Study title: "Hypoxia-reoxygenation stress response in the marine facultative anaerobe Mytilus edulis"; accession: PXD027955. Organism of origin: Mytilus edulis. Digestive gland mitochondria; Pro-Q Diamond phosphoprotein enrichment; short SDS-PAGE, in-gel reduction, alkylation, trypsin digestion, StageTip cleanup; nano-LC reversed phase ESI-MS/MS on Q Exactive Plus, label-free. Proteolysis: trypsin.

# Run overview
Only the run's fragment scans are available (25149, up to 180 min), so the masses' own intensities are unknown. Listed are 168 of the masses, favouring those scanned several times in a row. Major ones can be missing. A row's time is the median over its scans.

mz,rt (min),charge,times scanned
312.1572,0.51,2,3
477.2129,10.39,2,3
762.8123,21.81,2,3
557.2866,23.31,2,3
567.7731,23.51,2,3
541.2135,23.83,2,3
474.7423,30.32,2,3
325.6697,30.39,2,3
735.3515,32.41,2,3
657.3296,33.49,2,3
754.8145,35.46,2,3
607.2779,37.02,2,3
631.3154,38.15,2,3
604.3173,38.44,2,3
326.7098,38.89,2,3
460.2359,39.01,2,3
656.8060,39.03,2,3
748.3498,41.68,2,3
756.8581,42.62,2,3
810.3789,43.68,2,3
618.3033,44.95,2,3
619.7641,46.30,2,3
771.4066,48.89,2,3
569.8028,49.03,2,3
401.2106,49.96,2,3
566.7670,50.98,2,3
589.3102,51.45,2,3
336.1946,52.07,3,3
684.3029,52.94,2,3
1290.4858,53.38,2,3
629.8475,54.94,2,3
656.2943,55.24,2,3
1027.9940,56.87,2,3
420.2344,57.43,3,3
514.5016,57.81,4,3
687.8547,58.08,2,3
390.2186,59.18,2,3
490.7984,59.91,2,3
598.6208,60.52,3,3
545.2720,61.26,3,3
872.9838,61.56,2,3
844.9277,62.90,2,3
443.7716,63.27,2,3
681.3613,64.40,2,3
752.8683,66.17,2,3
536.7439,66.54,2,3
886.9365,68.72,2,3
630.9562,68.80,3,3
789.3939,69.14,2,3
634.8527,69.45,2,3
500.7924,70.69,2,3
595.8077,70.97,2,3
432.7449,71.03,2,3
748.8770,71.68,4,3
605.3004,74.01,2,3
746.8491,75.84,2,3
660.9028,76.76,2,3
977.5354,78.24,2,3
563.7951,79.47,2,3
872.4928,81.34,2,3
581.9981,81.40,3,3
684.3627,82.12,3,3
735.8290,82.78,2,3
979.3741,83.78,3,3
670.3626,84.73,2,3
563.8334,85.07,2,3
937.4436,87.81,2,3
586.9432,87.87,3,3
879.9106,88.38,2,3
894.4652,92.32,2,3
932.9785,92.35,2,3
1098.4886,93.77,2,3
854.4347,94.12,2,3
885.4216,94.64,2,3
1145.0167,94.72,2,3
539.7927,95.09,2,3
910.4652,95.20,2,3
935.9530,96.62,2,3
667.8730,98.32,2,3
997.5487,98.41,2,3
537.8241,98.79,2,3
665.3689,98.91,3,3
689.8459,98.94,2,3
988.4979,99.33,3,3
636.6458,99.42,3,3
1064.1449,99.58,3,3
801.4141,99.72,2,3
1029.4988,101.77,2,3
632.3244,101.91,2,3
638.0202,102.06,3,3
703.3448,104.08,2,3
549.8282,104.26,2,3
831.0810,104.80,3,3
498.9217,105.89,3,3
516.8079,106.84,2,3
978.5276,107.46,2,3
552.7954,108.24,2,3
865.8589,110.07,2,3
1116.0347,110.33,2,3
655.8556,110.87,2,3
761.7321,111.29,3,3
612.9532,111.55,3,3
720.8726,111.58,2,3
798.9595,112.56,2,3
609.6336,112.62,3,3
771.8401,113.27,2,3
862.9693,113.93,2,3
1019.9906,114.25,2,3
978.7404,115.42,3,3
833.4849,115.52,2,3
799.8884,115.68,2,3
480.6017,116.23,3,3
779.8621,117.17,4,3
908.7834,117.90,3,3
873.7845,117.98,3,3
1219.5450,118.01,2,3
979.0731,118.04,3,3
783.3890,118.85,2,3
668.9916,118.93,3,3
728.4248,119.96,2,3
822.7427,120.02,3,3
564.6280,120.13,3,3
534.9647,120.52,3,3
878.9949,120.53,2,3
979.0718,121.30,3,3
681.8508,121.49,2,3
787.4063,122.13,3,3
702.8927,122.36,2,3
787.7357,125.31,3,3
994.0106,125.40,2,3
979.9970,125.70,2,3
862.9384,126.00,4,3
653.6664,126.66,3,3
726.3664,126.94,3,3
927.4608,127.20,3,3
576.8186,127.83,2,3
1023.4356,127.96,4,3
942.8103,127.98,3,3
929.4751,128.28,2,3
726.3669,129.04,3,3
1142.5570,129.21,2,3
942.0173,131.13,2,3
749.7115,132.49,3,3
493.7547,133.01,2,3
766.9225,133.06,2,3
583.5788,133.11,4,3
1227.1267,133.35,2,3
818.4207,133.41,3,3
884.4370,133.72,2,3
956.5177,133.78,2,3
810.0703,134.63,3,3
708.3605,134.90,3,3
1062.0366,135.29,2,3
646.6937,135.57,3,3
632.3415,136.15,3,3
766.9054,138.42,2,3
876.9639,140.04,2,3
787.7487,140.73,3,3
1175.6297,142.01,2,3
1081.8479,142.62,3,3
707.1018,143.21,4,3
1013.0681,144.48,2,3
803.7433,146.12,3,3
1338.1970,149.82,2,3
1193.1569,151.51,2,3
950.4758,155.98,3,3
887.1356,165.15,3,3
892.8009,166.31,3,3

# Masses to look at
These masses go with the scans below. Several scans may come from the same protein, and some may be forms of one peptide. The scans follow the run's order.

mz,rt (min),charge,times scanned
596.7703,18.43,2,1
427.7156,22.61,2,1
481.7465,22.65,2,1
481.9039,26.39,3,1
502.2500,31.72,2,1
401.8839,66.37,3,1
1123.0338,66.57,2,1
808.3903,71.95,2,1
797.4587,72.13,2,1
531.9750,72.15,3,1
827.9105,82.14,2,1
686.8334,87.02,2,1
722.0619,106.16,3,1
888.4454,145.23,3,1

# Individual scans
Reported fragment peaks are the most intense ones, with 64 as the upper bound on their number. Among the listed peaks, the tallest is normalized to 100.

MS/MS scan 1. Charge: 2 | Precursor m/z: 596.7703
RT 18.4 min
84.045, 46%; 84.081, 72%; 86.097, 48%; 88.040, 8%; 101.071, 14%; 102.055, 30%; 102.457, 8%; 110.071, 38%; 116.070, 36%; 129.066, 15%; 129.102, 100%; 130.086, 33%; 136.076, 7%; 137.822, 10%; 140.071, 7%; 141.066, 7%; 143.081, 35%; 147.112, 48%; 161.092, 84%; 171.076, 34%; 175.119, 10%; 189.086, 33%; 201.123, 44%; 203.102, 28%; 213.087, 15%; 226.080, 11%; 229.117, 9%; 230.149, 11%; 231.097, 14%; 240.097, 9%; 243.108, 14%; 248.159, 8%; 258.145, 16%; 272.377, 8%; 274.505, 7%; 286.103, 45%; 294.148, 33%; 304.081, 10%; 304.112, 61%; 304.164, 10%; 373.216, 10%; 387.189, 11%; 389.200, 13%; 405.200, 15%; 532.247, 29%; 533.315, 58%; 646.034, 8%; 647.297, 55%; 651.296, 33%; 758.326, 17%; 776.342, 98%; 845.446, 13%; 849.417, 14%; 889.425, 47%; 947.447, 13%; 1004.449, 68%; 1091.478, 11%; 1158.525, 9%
Likeliest peptide: TSDIENQEEK, 0.99
From: Protein FAM114A2 (MEDL_60450, A0A8S3V165)
Peak identities:
84.045, 46% = imm(E-H2O); 84.081, 72% = imm(K-NH3); 86.097, 48% = imm(L/I); 88.040, 8% = imm(D); 101.071, 14% = imm(Q); 102.055, 30% = imm(E); 102.457, 8% = n/a; 110.071, 38% = n/a; 116.070, 36% = n/a; 129.066, 15% = n/a; 129.102, 100% = y1-H2O; 130.086, 33% = y1-NH3; 136.076, 7% = n/a; 137.822, 10% = n/a; 140.071, 7% = n/a; 141.066, 7% = n/a; 143.081, 35% = n/a; 147.112, 48% = y1; 161.092, 84% = a2; 171.076, 34% = b2-H2O; 175.119, 10% = n/a; 189.086, 33% = b2; 201.123, 44% = internal DI-CO; 203.102, 28% = n/a; 213.087, 15% = n/a; 226.080, 11% = n/a; 229.117, 9% = internal DI; 230.149, 11% = n/a; 231.097, 14% = n/a; 240.097, 9% = n/a; 243.108, 14% = internal NQ; 248.159, 8% = n/a; 258.145, 16% = y2-H2O; 272.377, 8% = n/a; 274.505, 7% = n/a; 286.103, 45% = b3-H2O; 294.148, 33% = n/a; 304.081, 10% = n/a; 304.112, 61% = b3; 304.164, 10% = n/a; 373.216, 10% = n/a; 387.189, 11% = y3-H2O; 389.200, 13% = n/a; 405.200, 15% = y3; 532.247, 29% = n/a; 533.315, 58% = n/a; 646.034, 8% = n/a; 647.297, 55% = y5; 651.296, 33% = n/a; 758.326, 17% = y6-H2O; 776.342, 98% = y6; 845.446, 13% = n/a; 849.417, 14% = n/a; 889.425, 47% = y7; 947.447, 13% = n/a; 1004.449, 68% = y8; 1091.478, 11% = y9; 1158.525, 9% = n/a

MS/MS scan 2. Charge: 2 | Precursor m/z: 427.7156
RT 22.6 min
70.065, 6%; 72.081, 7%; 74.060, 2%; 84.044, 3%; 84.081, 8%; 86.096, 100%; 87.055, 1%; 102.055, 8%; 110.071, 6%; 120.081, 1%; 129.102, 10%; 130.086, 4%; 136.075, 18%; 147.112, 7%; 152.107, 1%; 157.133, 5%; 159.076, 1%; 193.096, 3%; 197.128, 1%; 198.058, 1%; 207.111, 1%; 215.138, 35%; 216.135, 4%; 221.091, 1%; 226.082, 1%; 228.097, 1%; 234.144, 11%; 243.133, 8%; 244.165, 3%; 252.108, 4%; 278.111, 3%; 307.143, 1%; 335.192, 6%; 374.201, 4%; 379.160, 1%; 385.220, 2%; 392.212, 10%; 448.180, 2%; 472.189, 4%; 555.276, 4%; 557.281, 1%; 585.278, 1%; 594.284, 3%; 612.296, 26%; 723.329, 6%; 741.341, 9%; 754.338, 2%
Likeliest peptide: LEGYGTSK, 0.99
From: Uncharacterized protein (MEDL_51380, A0A8S3UDI1)
Peak identities:
70.065, 6% = n/a; 72.081, 7% = n/a; 74.060, 2% = imm(T); 84.044, 3% = imm(E-H2O); 84.081, 8% = imm(K-NH3); 86.096, 100% = imm(L/I); 87.055, 1% = n/a; 102.055, 8% = imm(E); 110.071, 6% = n/a; 120.081, 1% = n/a; 129.102, 10% = y1-H2O; 130.086, 4% = y1-NH3; 136.075, 18% = imm(Y); 147.112, 7% = y1; 152.107, 1% = n/a; 157.133, 5% = n/a; 159.076, 1% = internal GT; 193.096, 3% = internal GY-CO; 197.128, 1% = n/a; 198.058, 1% = n/a; 207.111, 1% = n/a; 215.138, 35% = a2; 216.135, 4% = y2-H2O; 221.091, 1% = internal GY; 226.082, 1% = n/a; 228.097, 1% = n/a; 234.144, 11% = y2; 243.133, 8% = b2; 244.165, 3% = n/a; 252.108, 4% = n/a; 278.111, 3% = internal GYG; 307.143, 1% = n/a; 335.192, 6% = y3; 374.201, 4% = y4-H2O; 379.160, 1% = internal GYGT; 385.220, 2% = n/a; 392.212, 10% = y4; 448.180, 2% = n/a; 472.189, 4% = n/a; 555.276, 4% = y5; 557.281, 1% = n/a; 585.278, 1% = n/a; 594.284, 3% = y6-H2O; 612.296, 26% = y6; 723.329, 6% = y7-H2O; 741.341, 9% = y7; 754.338, 2% = n/a

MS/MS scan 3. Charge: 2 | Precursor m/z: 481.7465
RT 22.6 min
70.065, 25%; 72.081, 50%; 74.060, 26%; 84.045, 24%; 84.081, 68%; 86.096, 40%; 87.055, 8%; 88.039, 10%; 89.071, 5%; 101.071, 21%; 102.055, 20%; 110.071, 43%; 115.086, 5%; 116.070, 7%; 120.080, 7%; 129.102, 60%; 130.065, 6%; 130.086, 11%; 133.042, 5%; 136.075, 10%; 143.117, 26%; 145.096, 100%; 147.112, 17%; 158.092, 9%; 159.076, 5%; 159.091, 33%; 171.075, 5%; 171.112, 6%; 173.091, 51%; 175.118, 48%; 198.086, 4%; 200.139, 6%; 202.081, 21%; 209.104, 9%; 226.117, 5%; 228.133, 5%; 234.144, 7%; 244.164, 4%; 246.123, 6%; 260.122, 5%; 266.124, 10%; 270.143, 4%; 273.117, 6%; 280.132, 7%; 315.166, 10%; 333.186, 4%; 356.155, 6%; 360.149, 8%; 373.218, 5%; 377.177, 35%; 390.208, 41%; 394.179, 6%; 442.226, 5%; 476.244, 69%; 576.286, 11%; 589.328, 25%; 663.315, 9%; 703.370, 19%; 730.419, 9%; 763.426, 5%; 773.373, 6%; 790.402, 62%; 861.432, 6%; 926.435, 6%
Likeliest peptide: TASNIVSDR, 0.99
From: Uncharacterized protein (MEDL_51380, A0A8S3UDI1)
Peak identities:
70.065, 25% = n/a; 72.081, 50% = imm(V); 74.060, 26% = a1; 84.045, 24% = n/a; 84.081, 68% = n/a; 86.096, 40% = imm(L/I); 87.055, 8% = imm(N); 88.039, 10% = imm(D); 89.071, 5% = n/a; 101.071, 21% = n/a; 102.055, 20% = n/a; 110.071, 43% = n/a; 115.086, 5% = n/a; 116.070, 7% = n/a; 120.080, 7% = n/a; 129.102, 60% = n/a; 130.065, 6% = n/a; 130.086, 11% = n/a; 133.042, 5% = n/a; 136.075, 10% = n/a; 143.117, 26% = n/a; 145.096, 100% = a2; 147.112, 17% = n/a; 158.092, 9% = y1-NH3; 159.076, 5% = internal AS; 159.091, 33% = n/a; 171.075, 5% = n/a; 171.112, 6% = n/a; 173.091, 51% = b2; 175.118, 48% = y1; 198.086, 4% = n/a; 200.139, 6% = internal NI-CO; 202.081, 21% = internal SN; 209.104, 9% = n/a; 226.117, 5% = n/a; 228.133, 5% = internal NI; 234.144, 7% = n/a; 244.164, 4% = n/a; 246.123, 6% = n/a; 260.122, 5% = b3; 266.124, 10% = n/a; 270.143, 4% = n/a; 273.117, 6% = y2-NH3; 280.132, 7% = n/a; 315.166, 10% = internal SNI; 333.186, 4% = n/a; 356.155, 6% = b4-H2O; 360.149, 8% = y3-NH3; 373.218, 5% = n/a; 377.177, 35% = y3; 390.208, 41% = n/a; 394.179, 6% = n/a; 442.226, 5% = n/a; 476.244, 69% = y4; 576.286, 11% = n/a; 589.328, 25% = y5; 663.315, 9% = n/a; 703.370, 19% = y6; 730.419, 9% = n/a; 763.426, 5% = n/a; 773.373, 6% = y7-NH3; 790.402, 62% = y7; 861.432, 6% = y8; 926.435, 6% = n/a

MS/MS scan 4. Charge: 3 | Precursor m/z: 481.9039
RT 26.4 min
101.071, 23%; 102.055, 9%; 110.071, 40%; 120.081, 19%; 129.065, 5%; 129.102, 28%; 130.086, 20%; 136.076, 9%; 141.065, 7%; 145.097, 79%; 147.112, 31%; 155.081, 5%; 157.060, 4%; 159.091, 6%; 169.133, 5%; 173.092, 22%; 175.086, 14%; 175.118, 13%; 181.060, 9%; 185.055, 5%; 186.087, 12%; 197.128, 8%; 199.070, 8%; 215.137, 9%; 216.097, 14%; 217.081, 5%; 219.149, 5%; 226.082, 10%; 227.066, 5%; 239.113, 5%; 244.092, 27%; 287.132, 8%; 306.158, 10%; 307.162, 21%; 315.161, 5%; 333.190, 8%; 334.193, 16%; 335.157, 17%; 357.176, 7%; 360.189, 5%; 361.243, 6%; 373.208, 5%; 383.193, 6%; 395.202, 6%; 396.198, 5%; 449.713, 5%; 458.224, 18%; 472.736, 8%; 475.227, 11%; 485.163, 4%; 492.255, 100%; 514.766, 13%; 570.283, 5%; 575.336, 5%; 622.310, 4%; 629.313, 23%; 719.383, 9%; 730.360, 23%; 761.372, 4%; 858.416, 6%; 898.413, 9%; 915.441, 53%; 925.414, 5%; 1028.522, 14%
Likeliest peptide: TANEIGQTHPGYR, 0.99
From: Uncharacterized protein (MEDL_51380, A0A8S3UDI1)
Peak identities:
101.071, 23% = imm(Q); 102.055, 9% = imm(E); 110.071, 40% = imm(H); 120.081, 19% = n/a; 129.065, 5% = n/a; 129.102, 28% = n/a; 130.086, 20% = n/a; 136.076, 9% = imm(Y); 141.065, 7% = n/a; 145.097, 79% = a2; 147.112, 31% = n/a; 155.081, 5% = b2-H2O; 157.060, 4% = n/a; 159.091, 6% = n/a; 169.133, 5% = n/a; 173.092, 22% = b2; 175.086, 14% = n/a; 175.118, 13% = y1; 181.060, 9% = n/a; 185.055, 5% = n/a; 186.087, 12% = internal AN; 197.128, 8% = n/a; 199.070, 8% = n/a; 215.137, 9% = n/a; 216.097, 14% = internal NE-CO; 217.081, 5% = n/a; 219.149, 5% = n/a; 226.082, 10% = internal NE-H2O; 227.066, 5% = n/a; 239.113, 5% = internal TH; 244.092, 27% = internal NE; 287.132, 8% = b3; 306.158, 10% = n/a; 307.162, 21% = n/a; 315.161, 5% = y5(2+); 333.190, 8% = n/a; 334.193, 16% = n/a; 335.157, 17% = n/a; 357.176, 7% = internal NEI; 360.189, 5% = n/a; 361.243, 6% = n/a; 373.208, 5% = n/a; 383.193, 6% = n/a; 395.202, 6% = y3; 396.198, 5% = n/a; 449.713, 5% = y8-NH3(2+); 458.224, 18% = y8(2+); 472.736, 8% = n/a; 475.227, 11% = y4-NH3; 485.163, 4% = n/a; 492.255, 100% = y4; 514.766, 13% = y9(2+); 570.283, 5% = y10-H2O(2+); 575.336, 5% = n/a; 622.310, 4% = n/a; 629.313, 23% = y5; 719.383, 9% = n/a; 730.360, 23% = y6; 761.372, 4% = n/a; 858.416, 6% = y7; 898.413, 9% = y8-NH3; 915.441, 53% = y8; 925.414, 5% = n/a; 1028.522, 14% = y9

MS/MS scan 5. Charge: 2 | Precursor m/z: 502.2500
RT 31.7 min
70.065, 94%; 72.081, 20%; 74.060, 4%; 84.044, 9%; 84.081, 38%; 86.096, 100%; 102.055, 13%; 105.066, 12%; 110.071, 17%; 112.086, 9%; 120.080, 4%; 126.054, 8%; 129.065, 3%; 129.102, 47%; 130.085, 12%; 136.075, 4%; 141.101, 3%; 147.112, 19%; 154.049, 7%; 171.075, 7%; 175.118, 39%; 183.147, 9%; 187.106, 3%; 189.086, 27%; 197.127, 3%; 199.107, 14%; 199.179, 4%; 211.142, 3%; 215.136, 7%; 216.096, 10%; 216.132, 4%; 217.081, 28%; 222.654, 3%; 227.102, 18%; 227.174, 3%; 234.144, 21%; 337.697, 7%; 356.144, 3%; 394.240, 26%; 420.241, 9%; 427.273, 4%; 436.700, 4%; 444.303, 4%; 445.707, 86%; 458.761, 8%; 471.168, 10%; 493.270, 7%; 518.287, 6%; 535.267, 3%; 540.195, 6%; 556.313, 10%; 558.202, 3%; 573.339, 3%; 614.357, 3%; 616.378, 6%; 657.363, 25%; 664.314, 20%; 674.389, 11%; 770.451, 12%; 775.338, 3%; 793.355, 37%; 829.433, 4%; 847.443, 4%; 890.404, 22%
Likeliest peptide: LPEEDSVSK, 0.99
From: SHC-transforming protein 3,SHC-transforming protein 2,SHC-transforming protein 1,SHC-transforming protein 4 (MEDL_68970, A0A8S3VJ02)
Peak identities:
70.065, 94% = imm(P); 72.081, 20% = imm(V); 74.060, 4% = n/a; 84.044, 9% = imm(E-H2O); 84.081, 38% = imm(K-NH3); 86.096, 100% = imm(L/I); 102.055, 13% = imm(E); 105.066, 12% = n/a; 110.071, 17% = n/a; 112.086, 9% = n/a; 120.080, 4% = n/a; 126.054, 8% = n/a; 129.065, 3% = n/a; 129.102, 47% = y1-H2O; 130.085, 12% = y1-NH3; 136.075, 4% = n/a; 141.101, 3% = n/a; 147.112, 19% = y1; 154.049, 7% = n/a; 171.075, 7% = n/a; 175.118, 39% = n/a; 183.147, 9% = a2; 187.106, 3% = internal SV; 189.086, 27% = n/a; 197.127, 3% = n/a; 199.107, 14% = internal PE-CO; 199.179, 4% = n/a; 211.142, 3% = b2; 215.136, 7% = n/a; 216.096, 10% = n/a; 216.132, 4% = y2-H2O; 217.081, 28% = n/a; 222.654, 3% = n/a; 227.102, 18% = internal PE; 227.174, 3% = n/a; 234.144, 21% = y2; 337.697, 7% = n/a; 356.144, 3% = internal PEE; 394.240, 26% = n/a; 420.241, 9% = y4; 427.273, 4% = n/a; 436.700, 4% = y8-H2O(2+); 444.303, 4% = n/a; 445.707, 86% = y8(2+); 458.761, 8% = n/a; 471.168, 10% = internal PEED; 493.270, 7% = n/a; 518.287, 6% = n/a; 535.267, 3% = y5; 540.195, 6% = n/a; 556.313, 10% = n/a; 558.202, 3% = internal PEEDS; 573.339, 3% = n/a; 614.357, 3% = n/a; 616.378, 6% = n/a; 657.363, 25% = n/a; 664.314, 20% = y6; 674.389, 11% = n/a; 770.451, 12% = n/a; 775.338, 3% = y7-H2O; 793.355, 37% = y7; 829.433, 4% = n/a; 847.443, 4% = n/a; 890.404, 22% = y8

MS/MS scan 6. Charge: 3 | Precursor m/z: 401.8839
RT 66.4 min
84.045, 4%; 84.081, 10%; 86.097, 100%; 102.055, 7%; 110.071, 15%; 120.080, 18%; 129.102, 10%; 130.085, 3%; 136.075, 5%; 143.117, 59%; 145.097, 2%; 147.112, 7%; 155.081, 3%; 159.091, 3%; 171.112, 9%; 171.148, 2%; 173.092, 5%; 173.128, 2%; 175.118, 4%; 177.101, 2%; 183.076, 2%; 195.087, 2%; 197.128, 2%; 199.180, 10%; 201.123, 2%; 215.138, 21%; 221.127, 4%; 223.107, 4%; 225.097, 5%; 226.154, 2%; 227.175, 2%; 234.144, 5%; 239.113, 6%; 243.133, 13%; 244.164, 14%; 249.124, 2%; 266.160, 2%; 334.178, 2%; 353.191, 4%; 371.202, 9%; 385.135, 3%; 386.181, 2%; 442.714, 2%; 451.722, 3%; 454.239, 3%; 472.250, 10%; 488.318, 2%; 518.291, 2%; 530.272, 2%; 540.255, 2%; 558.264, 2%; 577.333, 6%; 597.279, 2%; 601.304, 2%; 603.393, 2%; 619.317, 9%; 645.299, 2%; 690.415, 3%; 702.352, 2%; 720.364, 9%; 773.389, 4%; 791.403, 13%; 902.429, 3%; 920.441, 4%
Likeliest peptide: GILEATFTHSK, 0.99
From: PXMP4 (MEDL_52754, A0A8S3UGY7)
Peak identities:
84.045, 4% = imm(E-H2O); 84.081, 10% = imm(K-NH3); 86.097, 100% = imm(L/I); 102.055, 7% = imm(E); 110.071, 15% = imm(H); 120.080, 18% = imm(F); 129.102, 10% = y1-H2O; 130.085, 3% = y1-NH3; 136.075, 5% = n/a; 143.117, 59% = a2; 145.097, 2% = internal AT-CO; 147.112, 7% = y1; 155.081, 3% = internal AT-H2O; 159.091, 3% = n/a; 171.112, 9% = b2; 171.148, 2% = n/a; 173.092, 5% = internal AT; 173.128, 2% = n/a; 175.118, 4% = n/a; 177.101, 2% = y3-H2O(2+); 183.076, 2% = n/a; 195.087, 2% = n/a; 197.128, 2% = n/a; 199.180, 10% = internal IL-CO; 201.123, 2% = n/a; 215.138, 21% = internal LE-CO; 221.127, 4% = internal TF-CO; 223.107, 4% = n/a; 225.097, 5% = internal HS; 226.154, 2% = n/a; 227.175, 2% = internal IL; 234.144, 5% = y2; 239.113, 6% = internal TH; 243.133, 13% = internal LE; 244.164, 14% = n/a; 249.124, 2% = internal TF; 266.160, 2% = n/a; 334.178, 2% = n/a; 353.191, 4% = y3-H2O; 371.202, 9% = y3; 385.135, 3% = n/a; 386.181, 2% = internal FTH; 442.714, 2% = n/a; 451.722, 3% = y8-H2O(2+); 454.239, 3% = y4-H2O; 472.250, 10% = y4; 488.318, 2% = n/a; 518.291, 2% = n/a; 530.272, 2% = n/a; 540.255, 2% = n/a; 558.264, 2% = n/a; 577.333, 6% = n/a; 597.279, 2% = n/a; 601.304, 2% = y5-H2O; 603.393, 2% = n/a; 619.317, 9% = y5; 645.299, 2% = n/a; 690.415, 3% = n/a; 702.352, 2% = y6-H2O; 720.364, 9% = y6; 773.389, 4% = y7-H2O; 791.403, 13% = y7; 902.429, 3% = y8-H2O; 920.441, 4% = y8

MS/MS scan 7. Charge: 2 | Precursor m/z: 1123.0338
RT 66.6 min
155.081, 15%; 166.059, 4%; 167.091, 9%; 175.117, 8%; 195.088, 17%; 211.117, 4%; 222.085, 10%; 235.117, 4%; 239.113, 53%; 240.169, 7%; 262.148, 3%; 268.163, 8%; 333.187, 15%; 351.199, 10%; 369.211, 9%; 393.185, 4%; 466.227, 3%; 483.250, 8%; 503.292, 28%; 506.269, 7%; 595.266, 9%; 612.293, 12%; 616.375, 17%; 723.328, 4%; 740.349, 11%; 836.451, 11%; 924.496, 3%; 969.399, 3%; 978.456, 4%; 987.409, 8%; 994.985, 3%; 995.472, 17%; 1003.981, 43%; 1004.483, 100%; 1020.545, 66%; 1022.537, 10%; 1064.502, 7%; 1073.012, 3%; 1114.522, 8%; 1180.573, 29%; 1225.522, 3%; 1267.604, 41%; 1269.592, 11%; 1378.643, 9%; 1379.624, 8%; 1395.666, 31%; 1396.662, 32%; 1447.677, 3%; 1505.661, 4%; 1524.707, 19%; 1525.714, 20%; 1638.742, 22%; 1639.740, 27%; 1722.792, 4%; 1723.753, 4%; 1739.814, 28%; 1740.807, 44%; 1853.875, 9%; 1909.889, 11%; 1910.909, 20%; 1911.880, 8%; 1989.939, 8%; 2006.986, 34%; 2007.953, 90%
Likeliest peptide: THPGITNEQSC(cam)PSGYIGLASR, 0.99
From: Uncharacterized protein (MEDL_51380, A0A8S3UDI1)
Peak identities:
155.081, 15% = internal PG; 166.059, 4% = n/a; 167.091, 9% = n/a; 175.117, 8% = y1; 195.088, 17% = n/a; 211.117, 4% = a2; 222.085, 10% = n/a; 235.117, 4% = internal HP; 239.113, 53% = b2; 240.169, 7% = n/a; 262.148, 3% = y2; 268.163, 8% = internal PGI; 333.187, 15% = y3; 351.199, 10% = n/a; 369.211, 9% = internal PGIT; 393.185, 4% = b4; 466.227, 3% = n/a; 483.250, 8% = n/a; 503.292, 28% = y5; 506.269, 7% = b5; 595.266, 9% = n/a; 612.293, 12% = internal PGITNE; 616.375, 17% = y6; 723.328, 4% = n/a; 740.349, 11% = n/a; 836.451, 11% = y8; 924.496, 3% = n/a; 969.399, 3% = n/a; 978.456, 4% = b9; 987.409, 8% = n/a; 994.985, 3% = y19-H2O(2+); 995.472, 17% = y19-NH3(2+); 1003.981, 43% = y19(2+); 1004.483, 100% = y19(2+)+i; 1020.545, 66% = y10; 1022.537, 10% = n/a; 1064.502, 7% = n/a; 1073.012, 3% = n/a; 1114.522, 8% = precursor-NH3(2+); 1180.573, 29% = y11; 1225.522, 3% = b11; 1267.604, 41% = y12; 1269.592, 11% = n/a; 1378.643, 9% = y13-NH3; 1379.624, 8% = n/a; 1395.666, 31% = y13; 1396.662, 32% = y13+i; 1447.677, 3% = n/a; 1505.661, 4% = n/a; 1524.707, 19% = y14; 1525.714, 20% = y14+i; 1638.742, 22% = y15; 1639.740, 27% = y15+i; 1722.792, 4% = y16-NH3; 1723.753, 4% = n/a; 1739.814, 28% = y16; 1740.807, 44% = y16+i; 1853.875, 9% = n/a; 1909.889, 11% = y18; 1910.909, 20% = n/a; 1911.880, 8% = n/a; 1989.939, 8% = y19-NH3; 2006.986, 34% = n/a; 2007.953, 90% = n/a

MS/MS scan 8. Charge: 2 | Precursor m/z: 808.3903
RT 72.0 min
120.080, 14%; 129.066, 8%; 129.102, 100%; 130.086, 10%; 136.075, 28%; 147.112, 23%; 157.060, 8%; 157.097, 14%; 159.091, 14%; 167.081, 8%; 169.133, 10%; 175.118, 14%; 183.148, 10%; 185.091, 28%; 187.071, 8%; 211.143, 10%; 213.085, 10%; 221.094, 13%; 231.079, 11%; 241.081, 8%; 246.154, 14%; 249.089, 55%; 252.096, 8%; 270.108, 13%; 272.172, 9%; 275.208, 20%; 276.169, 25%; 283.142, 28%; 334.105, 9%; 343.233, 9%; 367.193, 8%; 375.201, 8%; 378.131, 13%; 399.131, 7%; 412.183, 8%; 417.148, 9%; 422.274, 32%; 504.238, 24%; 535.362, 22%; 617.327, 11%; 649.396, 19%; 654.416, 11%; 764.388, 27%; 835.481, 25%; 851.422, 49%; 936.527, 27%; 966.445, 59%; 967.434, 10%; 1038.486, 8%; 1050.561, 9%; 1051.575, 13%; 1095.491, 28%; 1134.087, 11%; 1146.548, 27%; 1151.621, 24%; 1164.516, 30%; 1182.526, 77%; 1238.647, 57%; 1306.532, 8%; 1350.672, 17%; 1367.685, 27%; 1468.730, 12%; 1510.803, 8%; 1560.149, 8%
Likeliest peptide: M(ox)TESTNTWNIFKK, 0.99
From: Uncharacterized protein (MEDL_51380, A0A8S3UDI1)
Peak identities:
120.080, 14% = imm(F); 129.066, 8% = n/a; 129.102, 100% = y1-H2O; 130.086, 10% = y1-NH3; 136.075, 28% = n/a; 147.112, 23% = y1; 157.060, 8% = n/a; 157.097, 14% = n/a; 159.091, 14% = imm(W); 167.081, 8% = n/a; 169.133, 10% = n/a; 175.118, 14% = n/a; 183.148, 10% = n/a; 185.091, 28% = b2-CH4SO; 187.071, 8% = n/a; 211.143, 10% = n/a; 213.085, 10% = n/a; 221.094, 13% = a2; 231.079, 11% = b2-H2O; 241.081, 8% = n/a; 246.154, 14% = n/a; 249.089, 55% = b2; 252.096, 8% = n/a; 270.108, 13% = n/a; 272.172, 9% = n/a; 275.208, 20% = y2; 276.169, 25% = n/a; 283.142, 28% = n/a; 334.105, 9% = n/a; 343.233, 9% = n/a; 367.193, 8% = n/a; 375.201, 8% = internal NIF; 378.131, 13% = b3; 399.131, 7% = n/a; 412.183, 8% = n/a; 417.148, 9% = n/a; 422.274, 32% = y3; 504.238, 24% = n/a; 535.362, 22% = y4; 617.327, 11% = n/a; 649.396, 19% = y5; 654.416, 11% = n/a; 764.388, 27% = n/a; 835.481, 25% = y6; 851.422, 49% = n/a; 936.527, 27% = y7; 966.445, 59% = n/a; 967.434, 10% = n/a; 1038.486, 8% = n/a; 1050.561, 9% = y8; 1051.575, 13% = n/a; 1095.491, 28% = n/a; 1134.087, 11% = n/a; 1146.548, 27% = n/a; 1151.621, 24% = y9; 1164.516, 30% = n/a; 1182.526, 77% = n/a; 1238.647, 57% = y10; 1306.532, 8% = n/a; 1350.672, 17% = y11-NH3; 1367.685, 27% = y11; 1468.730, 12% = y12; 1510.803, 8% = n/a; 1560.149, 8% = n/a

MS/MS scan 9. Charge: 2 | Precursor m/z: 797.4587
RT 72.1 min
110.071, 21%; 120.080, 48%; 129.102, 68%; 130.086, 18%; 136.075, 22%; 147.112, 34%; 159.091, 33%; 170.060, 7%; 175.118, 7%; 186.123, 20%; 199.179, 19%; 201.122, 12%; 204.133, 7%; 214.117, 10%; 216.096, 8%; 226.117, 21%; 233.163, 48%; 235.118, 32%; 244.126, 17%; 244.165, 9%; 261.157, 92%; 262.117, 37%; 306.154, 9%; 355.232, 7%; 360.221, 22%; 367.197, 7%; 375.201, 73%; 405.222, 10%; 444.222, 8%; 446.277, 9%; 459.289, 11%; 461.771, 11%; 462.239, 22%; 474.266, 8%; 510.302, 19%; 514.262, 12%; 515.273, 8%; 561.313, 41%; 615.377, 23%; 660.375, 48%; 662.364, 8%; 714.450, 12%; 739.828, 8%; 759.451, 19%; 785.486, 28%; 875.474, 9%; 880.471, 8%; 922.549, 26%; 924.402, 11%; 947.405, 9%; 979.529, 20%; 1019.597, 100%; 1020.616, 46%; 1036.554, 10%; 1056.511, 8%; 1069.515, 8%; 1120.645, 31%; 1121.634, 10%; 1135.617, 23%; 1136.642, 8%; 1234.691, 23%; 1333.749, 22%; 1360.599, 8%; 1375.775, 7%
Likeliest peptide: IFNVTPHAVGVVVNK, 0.99
From: Large ribosomal subunit protein eL21 (MEDL_38695, A0A8S3T170)
Peak identities:
110.071, 21% = imm(H); 120.080, 48% = imm(F); 129.102, 68% = y1-H2O; 130.086, 18% = y1-NH3; 136.075, 22% = n/a; 147.112, 34% = y1; 159.091, 33% = n/a; 170.060, 7% = n/a; 175.118, 7% = n/a; 186.123, 20% = internal NV-CO; 199.179, 19% = n/a; 201.122, 12% = internal VT; 204.133, 7% = n/a; 214.117, 10% = internal NV; 216.096, 8% = n/a; 226.117, 21% = n/a; 233.163, 48% = a2; 235.118, 32% = internal PH; 244.126, 17% = y2-NH3; 244.165, 9% = n/a; 261.157, 92% = b2; 262.117, 37% = internal FN; 306.154, 9% = internal PHA; 355.232, 7% = internal VGVV; 360.221, 22% = y3; 367.197, 7% = n/a; 375.201, 73% = b3; 405.222, 10% = b7(2+); 444.222, 8% = n/a; 446.277, 9% = a4; 459.289, 11% = y4; 461.771, 11% = y9(2+); 462.239, 22% = n/a; 474.266, 8% = b4; 510.302, 19% = y10(2+); 514.262, 12% = n/a; 515.273, 8% = n/a; 561.313, 41% = internal PHAVGV; 615.377, 23% = y6; 660.375, 48% = n/a; 662.364, 8% = n/a; 714.450, 12% = y7; 739.828, 8% = n/a; 759.451, 19% = n/a; 785.486, 28% = y8; 875.474, 9% = n/a; 880.471, 8% = b8; 922.549, 26% = y9; 924.402, 11% = n/a; 947.405, 9% = n/a; 979.529, 20% = b9; 1019.597, 100% = y10; 1020.616, 46% = n/a; 1036.554, 10% = b10; 1056.511, 8% = n/a; 1069.515, 8% = n/a; 1120.645, 31% = y11; 1121.634, 10% = n/a; 1135.617, 23% = b11; 1136.642, 8% = n/a; 1234.691, 23% = b12; 1333.749, 22% = b13; 1360.599, 8% = n/a; 1375.775, 7% = n/a

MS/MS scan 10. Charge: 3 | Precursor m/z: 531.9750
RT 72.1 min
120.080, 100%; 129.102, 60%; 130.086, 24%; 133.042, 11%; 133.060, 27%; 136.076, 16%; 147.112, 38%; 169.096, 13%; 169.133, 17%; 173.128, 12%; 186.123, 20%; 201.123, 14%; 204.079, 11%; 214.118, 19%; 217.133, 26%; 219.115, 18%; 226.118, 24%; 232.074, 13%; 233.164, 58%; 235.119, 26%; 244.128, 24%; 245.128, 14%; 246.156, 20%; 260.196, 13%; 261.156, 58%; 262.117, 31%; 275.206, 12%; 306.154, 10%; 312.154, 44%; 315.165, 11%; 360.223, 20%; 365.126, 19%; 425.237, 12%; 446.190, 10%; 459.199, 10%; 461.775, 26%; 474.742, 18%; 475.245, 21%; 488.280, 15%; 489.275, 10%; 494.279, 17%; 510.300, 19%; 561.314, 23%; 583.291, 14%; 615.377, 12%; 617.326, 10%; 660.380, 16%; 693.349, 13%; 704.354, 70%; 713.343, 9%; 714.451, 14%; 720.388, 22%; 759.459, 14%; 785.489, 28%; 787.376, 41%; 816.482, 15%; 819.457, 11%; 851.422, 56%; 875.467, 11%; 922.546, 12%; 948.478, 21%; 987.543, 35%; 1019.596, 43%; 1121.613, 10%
Same neutral mass as scan 9, at another charge and at about the same time. Recurring here: that scan's y3, y6, y7, y8, y9, y9(2+), y10 and y10(2+).
Likeliest peptide: IFNVTPHAVGVVVNK, 0.99
From: Large ribosomal subunit protein eL21 (MEDL_38695, A0A8S3T170)
Peak identities:
120.080, 100% = imm(F); 129.102, 60% = y1-H2O; 130.086, 24% = y1-NH3; 133.042, 11% = n/a; 133.060, 27% = n/a; 136.076, 16% = n/a; 147.112, 38% = y1; 169.096, 13% = n/a; 169.133, 17% = n/a; 173.128, 12% = n/a; 186.123, 20% = n/a; 201.123, 14% = n/a; 204.079, 11% = n/a; 214.118, 19% = n/a; 217.133, 26% = n/a; 219.115, 18% = n/a; 226.118, 24% = n/a; 232.074, 13% = n/a; 233.164, 58% = a2; 235.119, 26% = n/a; 244.128, 24% = y2-NH3; 245.128, 14% = n/a; 246.156, 20% = n/a; 260.196, 13% = n/a; 261.156, 58% = b2; 262.117, 31% = n/a; 275.206, 12% = n/a; 306.154, 10% = internal PHA; 312.154, 44% = n/a; 315.165, 11% = internal NVT; 360.223, 20% = y3; 365.126, 19% = n/a; 425.237, 12% = n/a; 446.190, 10% = n/a; 459.199, 10% = n/a; 461.775, 26% = y9(2+); 474.742, 18% = n/a; 475.245, 21% = n/a; 488.280, 15% = n/a; 489.275, 10% = n/a; 494.279, 17% = y14(3+); 510.300, 19% = y10(2+); 561.314, 23% = internal PHAVGV; 583.291, 14% = n/a; 615.377, 12% = y6; 617.326, 10% = n/a; 660.380, 16% = n/a; 693.349, 13% = n/a; 704.354, 70% = n/a; 713.343, 9% = n/a; 714.451, 14% = y7; 720.388, 22% = n/a; 759.459, 14% = n/a; 785.489, 28% = y8; 787.376, 41% = n/a; 816.482, 15% = n/a; 819.457, 11% = n/a; 851.422, 56% = n/a; 875.467, 11% = n/a; 922.546, 12% = y9; 948.478, 21% = n/a; 987.543, 35% = n/a; 1019.596, 43% = y10; 1121.613, 10% = n/a

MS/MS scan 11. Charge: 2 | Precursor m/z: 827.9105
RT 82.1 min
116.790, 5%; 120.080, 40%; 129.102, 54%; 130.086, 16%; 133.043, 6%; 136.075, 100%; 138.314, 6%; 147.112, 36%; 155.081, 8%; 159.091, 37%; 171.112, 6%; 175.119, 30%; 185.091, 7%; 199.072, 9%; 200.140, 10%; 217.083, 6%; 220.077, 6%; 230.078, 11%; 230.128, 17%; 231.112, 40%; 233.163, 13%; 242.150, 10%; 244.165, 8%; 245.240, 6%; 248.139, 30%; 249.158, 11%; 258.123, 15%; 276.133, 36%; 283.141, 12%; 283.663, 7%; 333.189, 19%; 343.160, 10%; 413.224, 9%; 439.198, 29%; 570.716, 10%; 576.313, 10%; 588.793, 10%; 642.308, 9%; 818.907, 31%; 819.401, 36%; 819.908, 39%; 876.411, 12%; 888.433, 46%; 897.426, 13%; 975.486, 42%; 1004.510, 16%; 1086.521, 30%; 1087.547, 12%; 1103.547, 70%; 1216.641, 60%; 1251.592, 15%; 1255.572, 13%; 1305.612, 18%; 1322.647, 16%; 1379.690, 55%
Likeliest peptide: QFYIQVEREEWK, 0.99
From: RNA helicase (MEDL_16796, A0A8S3R558)
Peak identities:
116.790, 5% = n/a; 120.080, 40% = imm(F); 129.102, 54% = y1-H2O; 130.086, 16% = y1-NH3; 133.043, 6% = n/a; 136.075, 100% = imm(Y); 138.314, 6% = n/a; 147.112, 36% = y1; 155.081, 8% = n/a; 159.091, 37% = imm(W); 171.112, 6% = n/a; 175.119, 30% = n/a; 185.091, 7% = n/a; 199.072, 9% = n/a; 200.140, 10% = n/a; 217.083, 6% = n/a; 220.077, 6% = n/a; 230.078, 11% = n/a; 230.128, 17% = n/a; 231.112, 40% = n/a; 233.163, 13% = n/a; 242.150, 10% = internal IQ; 244.165, 8% = n/a; 245.240, 6% = n/a; 248.139, 30% = a2; 249.158, 11% = n/a; 258.123, 15% = b2-H2O; 276.133, 36% = b2; 283.141, 12% = n/a; 283.663, 7% = n/a; 333.189, 19% = y2; 343.160, 10% = n/a; 413.224, 9% = n/a; 439.198, 29% = b3; 570.716, 10% = n/a; 576.313, 10% = n/a; 588.793, 10% = b9-NH3(2+); 642.308, 9% = n/a; 818.907, 31% = precursor-H2O(2+); 819.401, 36% = precursor-NH3(2+); 819.908, 39% = precursor-NH3(2+)+i; 876.411, 12% = y6; 888.433, 46% = n/a; 897.426, 13% = n/a; 975.486, 42% = y7; 1004.510, 16% = n/a; 1086.521, 30% = y8-NH3; 1087.547, 12% = n/a; 1103.547, 70% = y8; 1216.641, 60% = y9; 1251.592, 15% = n/a; 1255.572, 13% = n/a; 1305.612, 18% = b10-NH3; 1322.647, 16% = b10; 1379.690, 55% = y10

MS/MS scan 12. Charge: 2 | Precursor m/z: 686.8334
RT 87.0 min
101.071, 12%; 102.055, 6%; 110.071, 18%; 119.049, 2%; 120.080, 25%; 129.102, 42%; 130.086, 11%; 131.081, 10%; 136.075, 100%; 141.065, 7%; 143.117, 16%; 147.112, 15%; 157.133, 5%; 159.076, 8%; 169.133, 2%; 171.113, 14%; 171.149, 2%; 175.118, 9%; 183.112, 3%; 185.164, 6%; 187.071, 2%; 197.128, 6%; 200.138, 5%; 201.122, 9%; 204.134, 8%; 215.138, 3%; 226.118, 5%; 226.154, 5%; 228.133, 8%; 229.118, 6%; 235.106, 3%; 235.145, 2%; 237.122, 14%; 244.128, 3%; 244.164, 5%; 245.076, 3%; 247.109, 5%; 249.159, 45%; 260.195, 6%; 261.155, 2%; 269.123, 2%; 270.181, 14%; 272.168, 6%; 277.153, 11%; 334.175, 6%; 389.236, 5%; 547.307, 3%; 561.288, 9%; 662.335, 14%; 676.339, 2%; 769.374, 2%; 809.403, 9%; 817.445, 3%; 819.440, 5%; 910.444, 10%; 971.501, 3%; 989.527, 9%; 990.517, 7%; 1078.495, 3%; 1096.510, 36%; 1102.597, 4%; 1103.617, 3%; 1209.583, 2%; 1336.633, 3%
Likeliest peptide: YLGETFTGDELK, 0.99
From: Uncharacterized protein (MEDL_53534, A0A8S3UCM6)
Peak identities:
101.071, 12% = n/a; 102.055, 6% = imm(E); 110.071, 18% = n/a; 119.049, 2% = n/a; 120.080, 25% = imm(F); 129.102, 42% = y1-H2O; 130.086, 11% = y1-NH3; 131.081, 10% = internal TG-CO; 136.075, 100% = imm(Y); 141.065, 7% = internal TG-H2O; 143.117, 16% = internal LG-CO; 147.112, 15% = y1; 157.133, 5% = n/a; 159.076, 8% = internal TG; 169.133, 2% = n/a; 171.113, 14% = internal LG; 171.149, 2% = n/a; 175.118, 9% = n/a; 183.112, 3% = n/a; 185.164, 6% = n/a; 187.071, 2% = internal GE; 197.128, 6% = n/a; 200.138, 5% = n/a; 201.122, 9% = n/a; 204.134, 8% = n/a; 215.138, 3% = n/a; 226.118, 5% = n/a; 226.154, 5% = n/a; 228.133, 8% = n/a; 229.118, 6% = n/a; 235.106, 3% = n/a; 235.145, 2% = n/a; 237.122, 14% = n/a; 244.128, 3% = n/a; 244.164, 5% = n/a; 245.076, 3% = internal DE; 247.109, 5% = n/a; 249.159, 45% = a2; 260.195, 6% = y2; 261.155, 2% = n/a; 269.123, 2% = n/a; 270.181, 14% = n/a; 272.168, 6% = n/a; 277.153, 11% = b2; 334.175, 6% = b3; 389.236, 5% = y3; 547.307, 3% = n/a; 561.288, 9% = y5; 662.335, 14% = y6; 676.339, 2% = n/a; 769.374, 2% = n/a; 809.403, 9% = y7; 817.445, 3% = n/a; 819.440, 5% = n/a; 910.444, 10% = y8; 971.501, 3% = n/a; 989.527, 9% = n/a; 990.517, 7% = n/a; 1078.495, 3% = y10-H2O; 1096.510, 36% = y10; 1102.597, 4% = n/a; 1103.617, 3% = n/a; 1209.583, 2% = y11; 1336.633, 3% = n/a

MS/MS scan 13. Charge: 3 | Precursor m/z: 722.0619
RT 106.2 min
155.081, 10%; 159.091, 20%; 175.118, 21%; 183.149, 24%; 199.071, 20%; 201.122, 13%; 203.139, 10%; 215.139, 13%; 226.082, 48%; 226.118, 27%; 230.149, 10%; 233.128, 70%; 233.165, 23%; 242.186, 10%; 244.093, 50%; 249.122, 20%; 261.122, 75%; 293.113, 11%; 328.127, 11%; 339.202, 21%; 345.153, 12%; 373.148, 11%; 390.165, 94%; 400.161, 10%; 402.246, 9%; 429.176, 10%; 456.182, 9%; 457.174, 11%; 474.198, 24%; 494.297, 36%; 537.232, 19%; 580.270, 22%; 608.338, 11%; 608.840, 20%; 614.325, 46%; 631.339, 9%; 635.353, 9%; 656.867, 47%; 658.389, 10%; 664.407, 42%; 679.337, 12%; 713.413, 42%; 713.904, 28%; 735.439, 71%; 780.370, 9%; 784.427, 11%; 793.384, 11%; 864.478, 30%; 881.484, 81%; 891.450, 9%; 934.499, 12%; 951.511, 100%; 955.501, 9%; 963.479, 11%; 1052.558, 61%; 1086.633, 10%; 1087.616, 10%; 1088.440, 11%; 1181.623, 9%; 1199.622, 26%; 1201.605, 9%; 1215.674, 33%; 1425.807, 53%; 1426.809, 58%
Likeliest peptide: TKYNKPQILEPIPYEFIA, 0.90
From: Large ribosomal subunit protein eL21 (MEDL_38695, A0A8S3T170)
Peak identities:
155.081, 10% = n/a; 159.091, 20% = n/a; 175.118, 21% = n/a; 183.149, 24% = n/a; 199.071, 20% = n/a; 201.122, 13% = n/a; 203.139, 10% = y2; 215.139, 13% = n/a; 226.082, 48% = n/a; 226.118, 27% = n/a; 230.149, 10% = b2; 233.128, 70% = n/a; 233.165, 23% = n/a; 242.186, 10% = n/a; 244.093, 50% = n/a; 249.122, 20% = n/a; 261.122, 75% = n/a; 293.113, 11% = n/a; 328.127, 11% = n/a; 339.202, 21% = n/a; 345.153, 12% = n/a; 373.148, 11% = n/a; 390.165, 94% = n/a; 400.161, 10% = n/a; 402.246, 9% = n/a; 429.176, 10% = n/a; 456.182, 9% = n/a; 457.174, 11% = n/a; 474.198, 24% = n/a; 494.297, 36% = n/a; 537.232, 19% = n/a; 580.270, 22% = n/a; 608.338, 11% = b10(2+); 608.840, 20% = n/a; 614.325, 46% = n/a; 631.339, 9% = n/a; 635.353, 9% = b5; 656.867, 47% = b11(2+); 658.389, 10% = n/a; 664.407, 42% = n/a; 679.337, 12% = n/a; 713.413, 42% = b12(2+); 713.904, 28% = n/a; 735.439, 71% = n/a; 780.370, 9% = n/a; 784.427, 11% = n/a; 793.384, 11% = n/a; 864.478, 30% = n/a; 881.484, 81% = n/a; 891.450, 9% = n/a; 934.499, 12% = n/a; 951.511, 100% = n/a; 955.501, 9% = n/a; 963.479, 11% = n/a; 1052.558, 61% = n/a; 1086.633, 10% = b9; 1087.616, 10% = n/a; 1088.440, 11% = n/a; 1181.623, 9% = n/a; 1199.622, 26% = n/a; 1201.605, 9% = n/a; 1215.674, 33% = b10; 1425.807, 53% = b12; 1426.809, 58% = b12+i

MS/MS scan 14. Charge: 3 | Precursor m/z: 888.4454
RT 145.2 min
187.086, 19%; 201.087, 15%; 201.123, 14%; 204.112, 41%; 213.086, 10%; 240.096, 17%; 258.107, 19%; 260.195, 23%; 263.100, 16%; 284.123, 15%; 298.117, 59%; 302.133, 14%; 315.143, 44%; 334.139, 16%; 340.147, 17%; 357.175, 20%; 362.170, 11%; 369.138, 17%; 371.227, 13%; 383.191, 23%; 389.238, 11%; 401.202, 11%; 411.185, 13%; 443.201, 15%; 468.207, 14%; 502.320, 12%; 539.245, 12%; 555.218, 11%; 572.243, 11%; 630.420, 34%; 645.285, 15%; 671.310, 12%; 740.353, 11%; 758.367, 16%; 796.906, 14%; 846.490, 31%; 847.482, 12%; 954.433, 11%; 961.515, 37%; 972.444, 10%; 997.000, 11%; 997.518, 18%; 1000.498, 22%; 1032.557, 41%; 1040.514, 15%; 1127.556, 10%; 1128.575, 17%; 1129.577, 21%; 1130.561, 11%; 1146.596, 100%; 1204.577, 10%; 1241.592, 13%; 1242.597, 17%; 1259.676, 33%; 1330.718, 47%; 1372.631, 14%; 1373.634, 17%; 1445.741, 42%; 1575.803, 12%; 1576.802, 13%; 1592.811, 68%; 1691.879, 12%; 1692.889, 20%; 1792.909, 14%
Likeliest peptide: WQQEVAETVFDAINADTDKLELK, 0.99
From: G protein-coupled receptor kinase (MEDL_19273, A0A8S3R882)
Peak identities:
187.086, 19% = n/a; 201.087, 15% = internal AE; 201.123, 14% = internal TV; 204.112, 41% = n/a; 213.086, 10% = n/a; 240.096, 17% = internal QE-H2O; 258.107, 19% = internal QE; 260.195, 23% = y2; 263.100, 16% = internal FD; 284.123, 15% = internal AET-H2O; 298.117, 59% = b2-NH3; 302.133, 14% = internal AET; 315.143, 44% = b2; 334.139, 16% = internal FDA; 340.147, 17% = n/a; 357.175, 20% = internal QEV; 362.170, 11% = internal VFD; 369.138, 17% = n/a; 371.227, 13% = y3-H2O; 383.191, 23% = n/a; 389.238, 11% = y3; 401.202, 11% = internal VAET; 411.185, 13% = n/a; 443.201, 15% = b3; 468.207, 14% = n/a; 502.320, 12% = y4; 539.245, 12% = n/a; 555.218, 11% = b4-NH3; 572.243, 11% = b4; 630.420, 34% = y5; 645.285, 15% = n/a; 671.310, 12% = b5; 740.353, 11% = n/a; 758.367, 16% = n/a; 796.906, 14% = y14(2+); 846.490, 31% = y7; 847.482, 12% = n/a; 954.433, 11% = b8-H2O; 961.515, 37% = y8; 972.444, 10% = b8; 997.000, 11% = y18(2+); 997.518, 18% = n/a; 1000.498, 22% = n/a; 1032.557, 41% = y9; 1040.514, 15% = n/a; 1127.556, 10% = n/a; 1128.575, 17% = y10-H2O; 1129.577, 21% = y10-NH3; 1130.561, 11% = n/a; 1146.596, 100% = y10; 1204.577, 10% = n/a; 1241.592, 13% = n/a; 1242.597, 17% = n/a; 1259.676, 33% = y11; 1330.718, 47% = y12; 1372.631, 14% = n/a; 1373.634, 17% = n/a; 1445.741, 42% = y13; 1575.803, 12% = n/a; 1576.802, 13% = n/a; 1592.811, 68% = y14; 1691.879, 12% = y15; 1692.889, 20% = y15+i; 1792.909, 14% = y16

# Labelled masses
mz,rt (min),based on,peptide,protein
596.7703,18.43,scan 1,TSDIENQEEK,Protein FAM114A2 (A0A8S3V165)
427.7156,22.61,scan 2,LEGYGTSK,Uncharacterized protein (A0A8S3UDI1)
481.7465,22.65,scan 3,TASNIVSDR,Uncharacterized protein (A0A8S3UDI1)
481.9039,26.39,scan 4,TANEIGQTHPGYR,Uncharacterized protein (A0A8S3UDI1)
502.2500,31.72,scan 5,LPEEDSVSK,"SHC-transforming protein 3,SHC-transforming protein 2,SHC-transforming protein 1,SHC-transforming protein 4 (A0A8S3VJ02)"
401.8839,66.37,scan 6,GILEATFTHSK,PXMP4 (A0A8S3UGY7)
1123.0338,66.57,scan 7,THPGITNEQSC(cam)PSGYIGLASR,Uncharacterized protein (A0A8S3UDI1)
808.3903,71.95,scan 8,M(ox)TESTNTWNIFKK,Uncharacterized protein (A0A8S3UDI1)
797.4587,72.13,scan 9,IFNVTPHAVGVVVNK,Large ribosomal subunit protein eL21 (A0A8S3T170)
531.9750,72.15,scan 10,IFNVTPHAVGVVVNK,Large ribosomal subunit protein eL21 (A0A8S3T170)
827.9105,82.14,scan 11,QFYIQVEREEWK,RNA helicase (A0A8S3R558)
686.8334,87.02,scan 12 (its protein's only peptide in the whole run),YLGETFTGDELK,Uncharacterized protein (A0A8S3UCM6) (rests on one peptide)
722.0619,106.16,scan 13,TKYNKPQILEPIPYEFIA,Large ribosomal subunit protein eL21 (A0A8S3T170)
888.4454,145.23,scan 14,WQQEVAETVFDAINADTDKLELK,G protein-coupled receptor kinase (A0A8S3R882)

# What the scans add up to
- Scans 2, 3, 4, 7 and 8: 5 peptides of Uncharacterized protein (MEDL_51380, A0A8S3UDI1). These scans cover residues 685-697, 965-985, 1062-1070, 1435-1442 and 1573-1585 of its 1690 residues.
- Scans 9, 10 and 13: 2 peptides of Large ribosomal subunit protein eL21 (MEDL_38695, A0A8S3T170). These scans cover residues 64-78 and 143-160 of its 160 residues.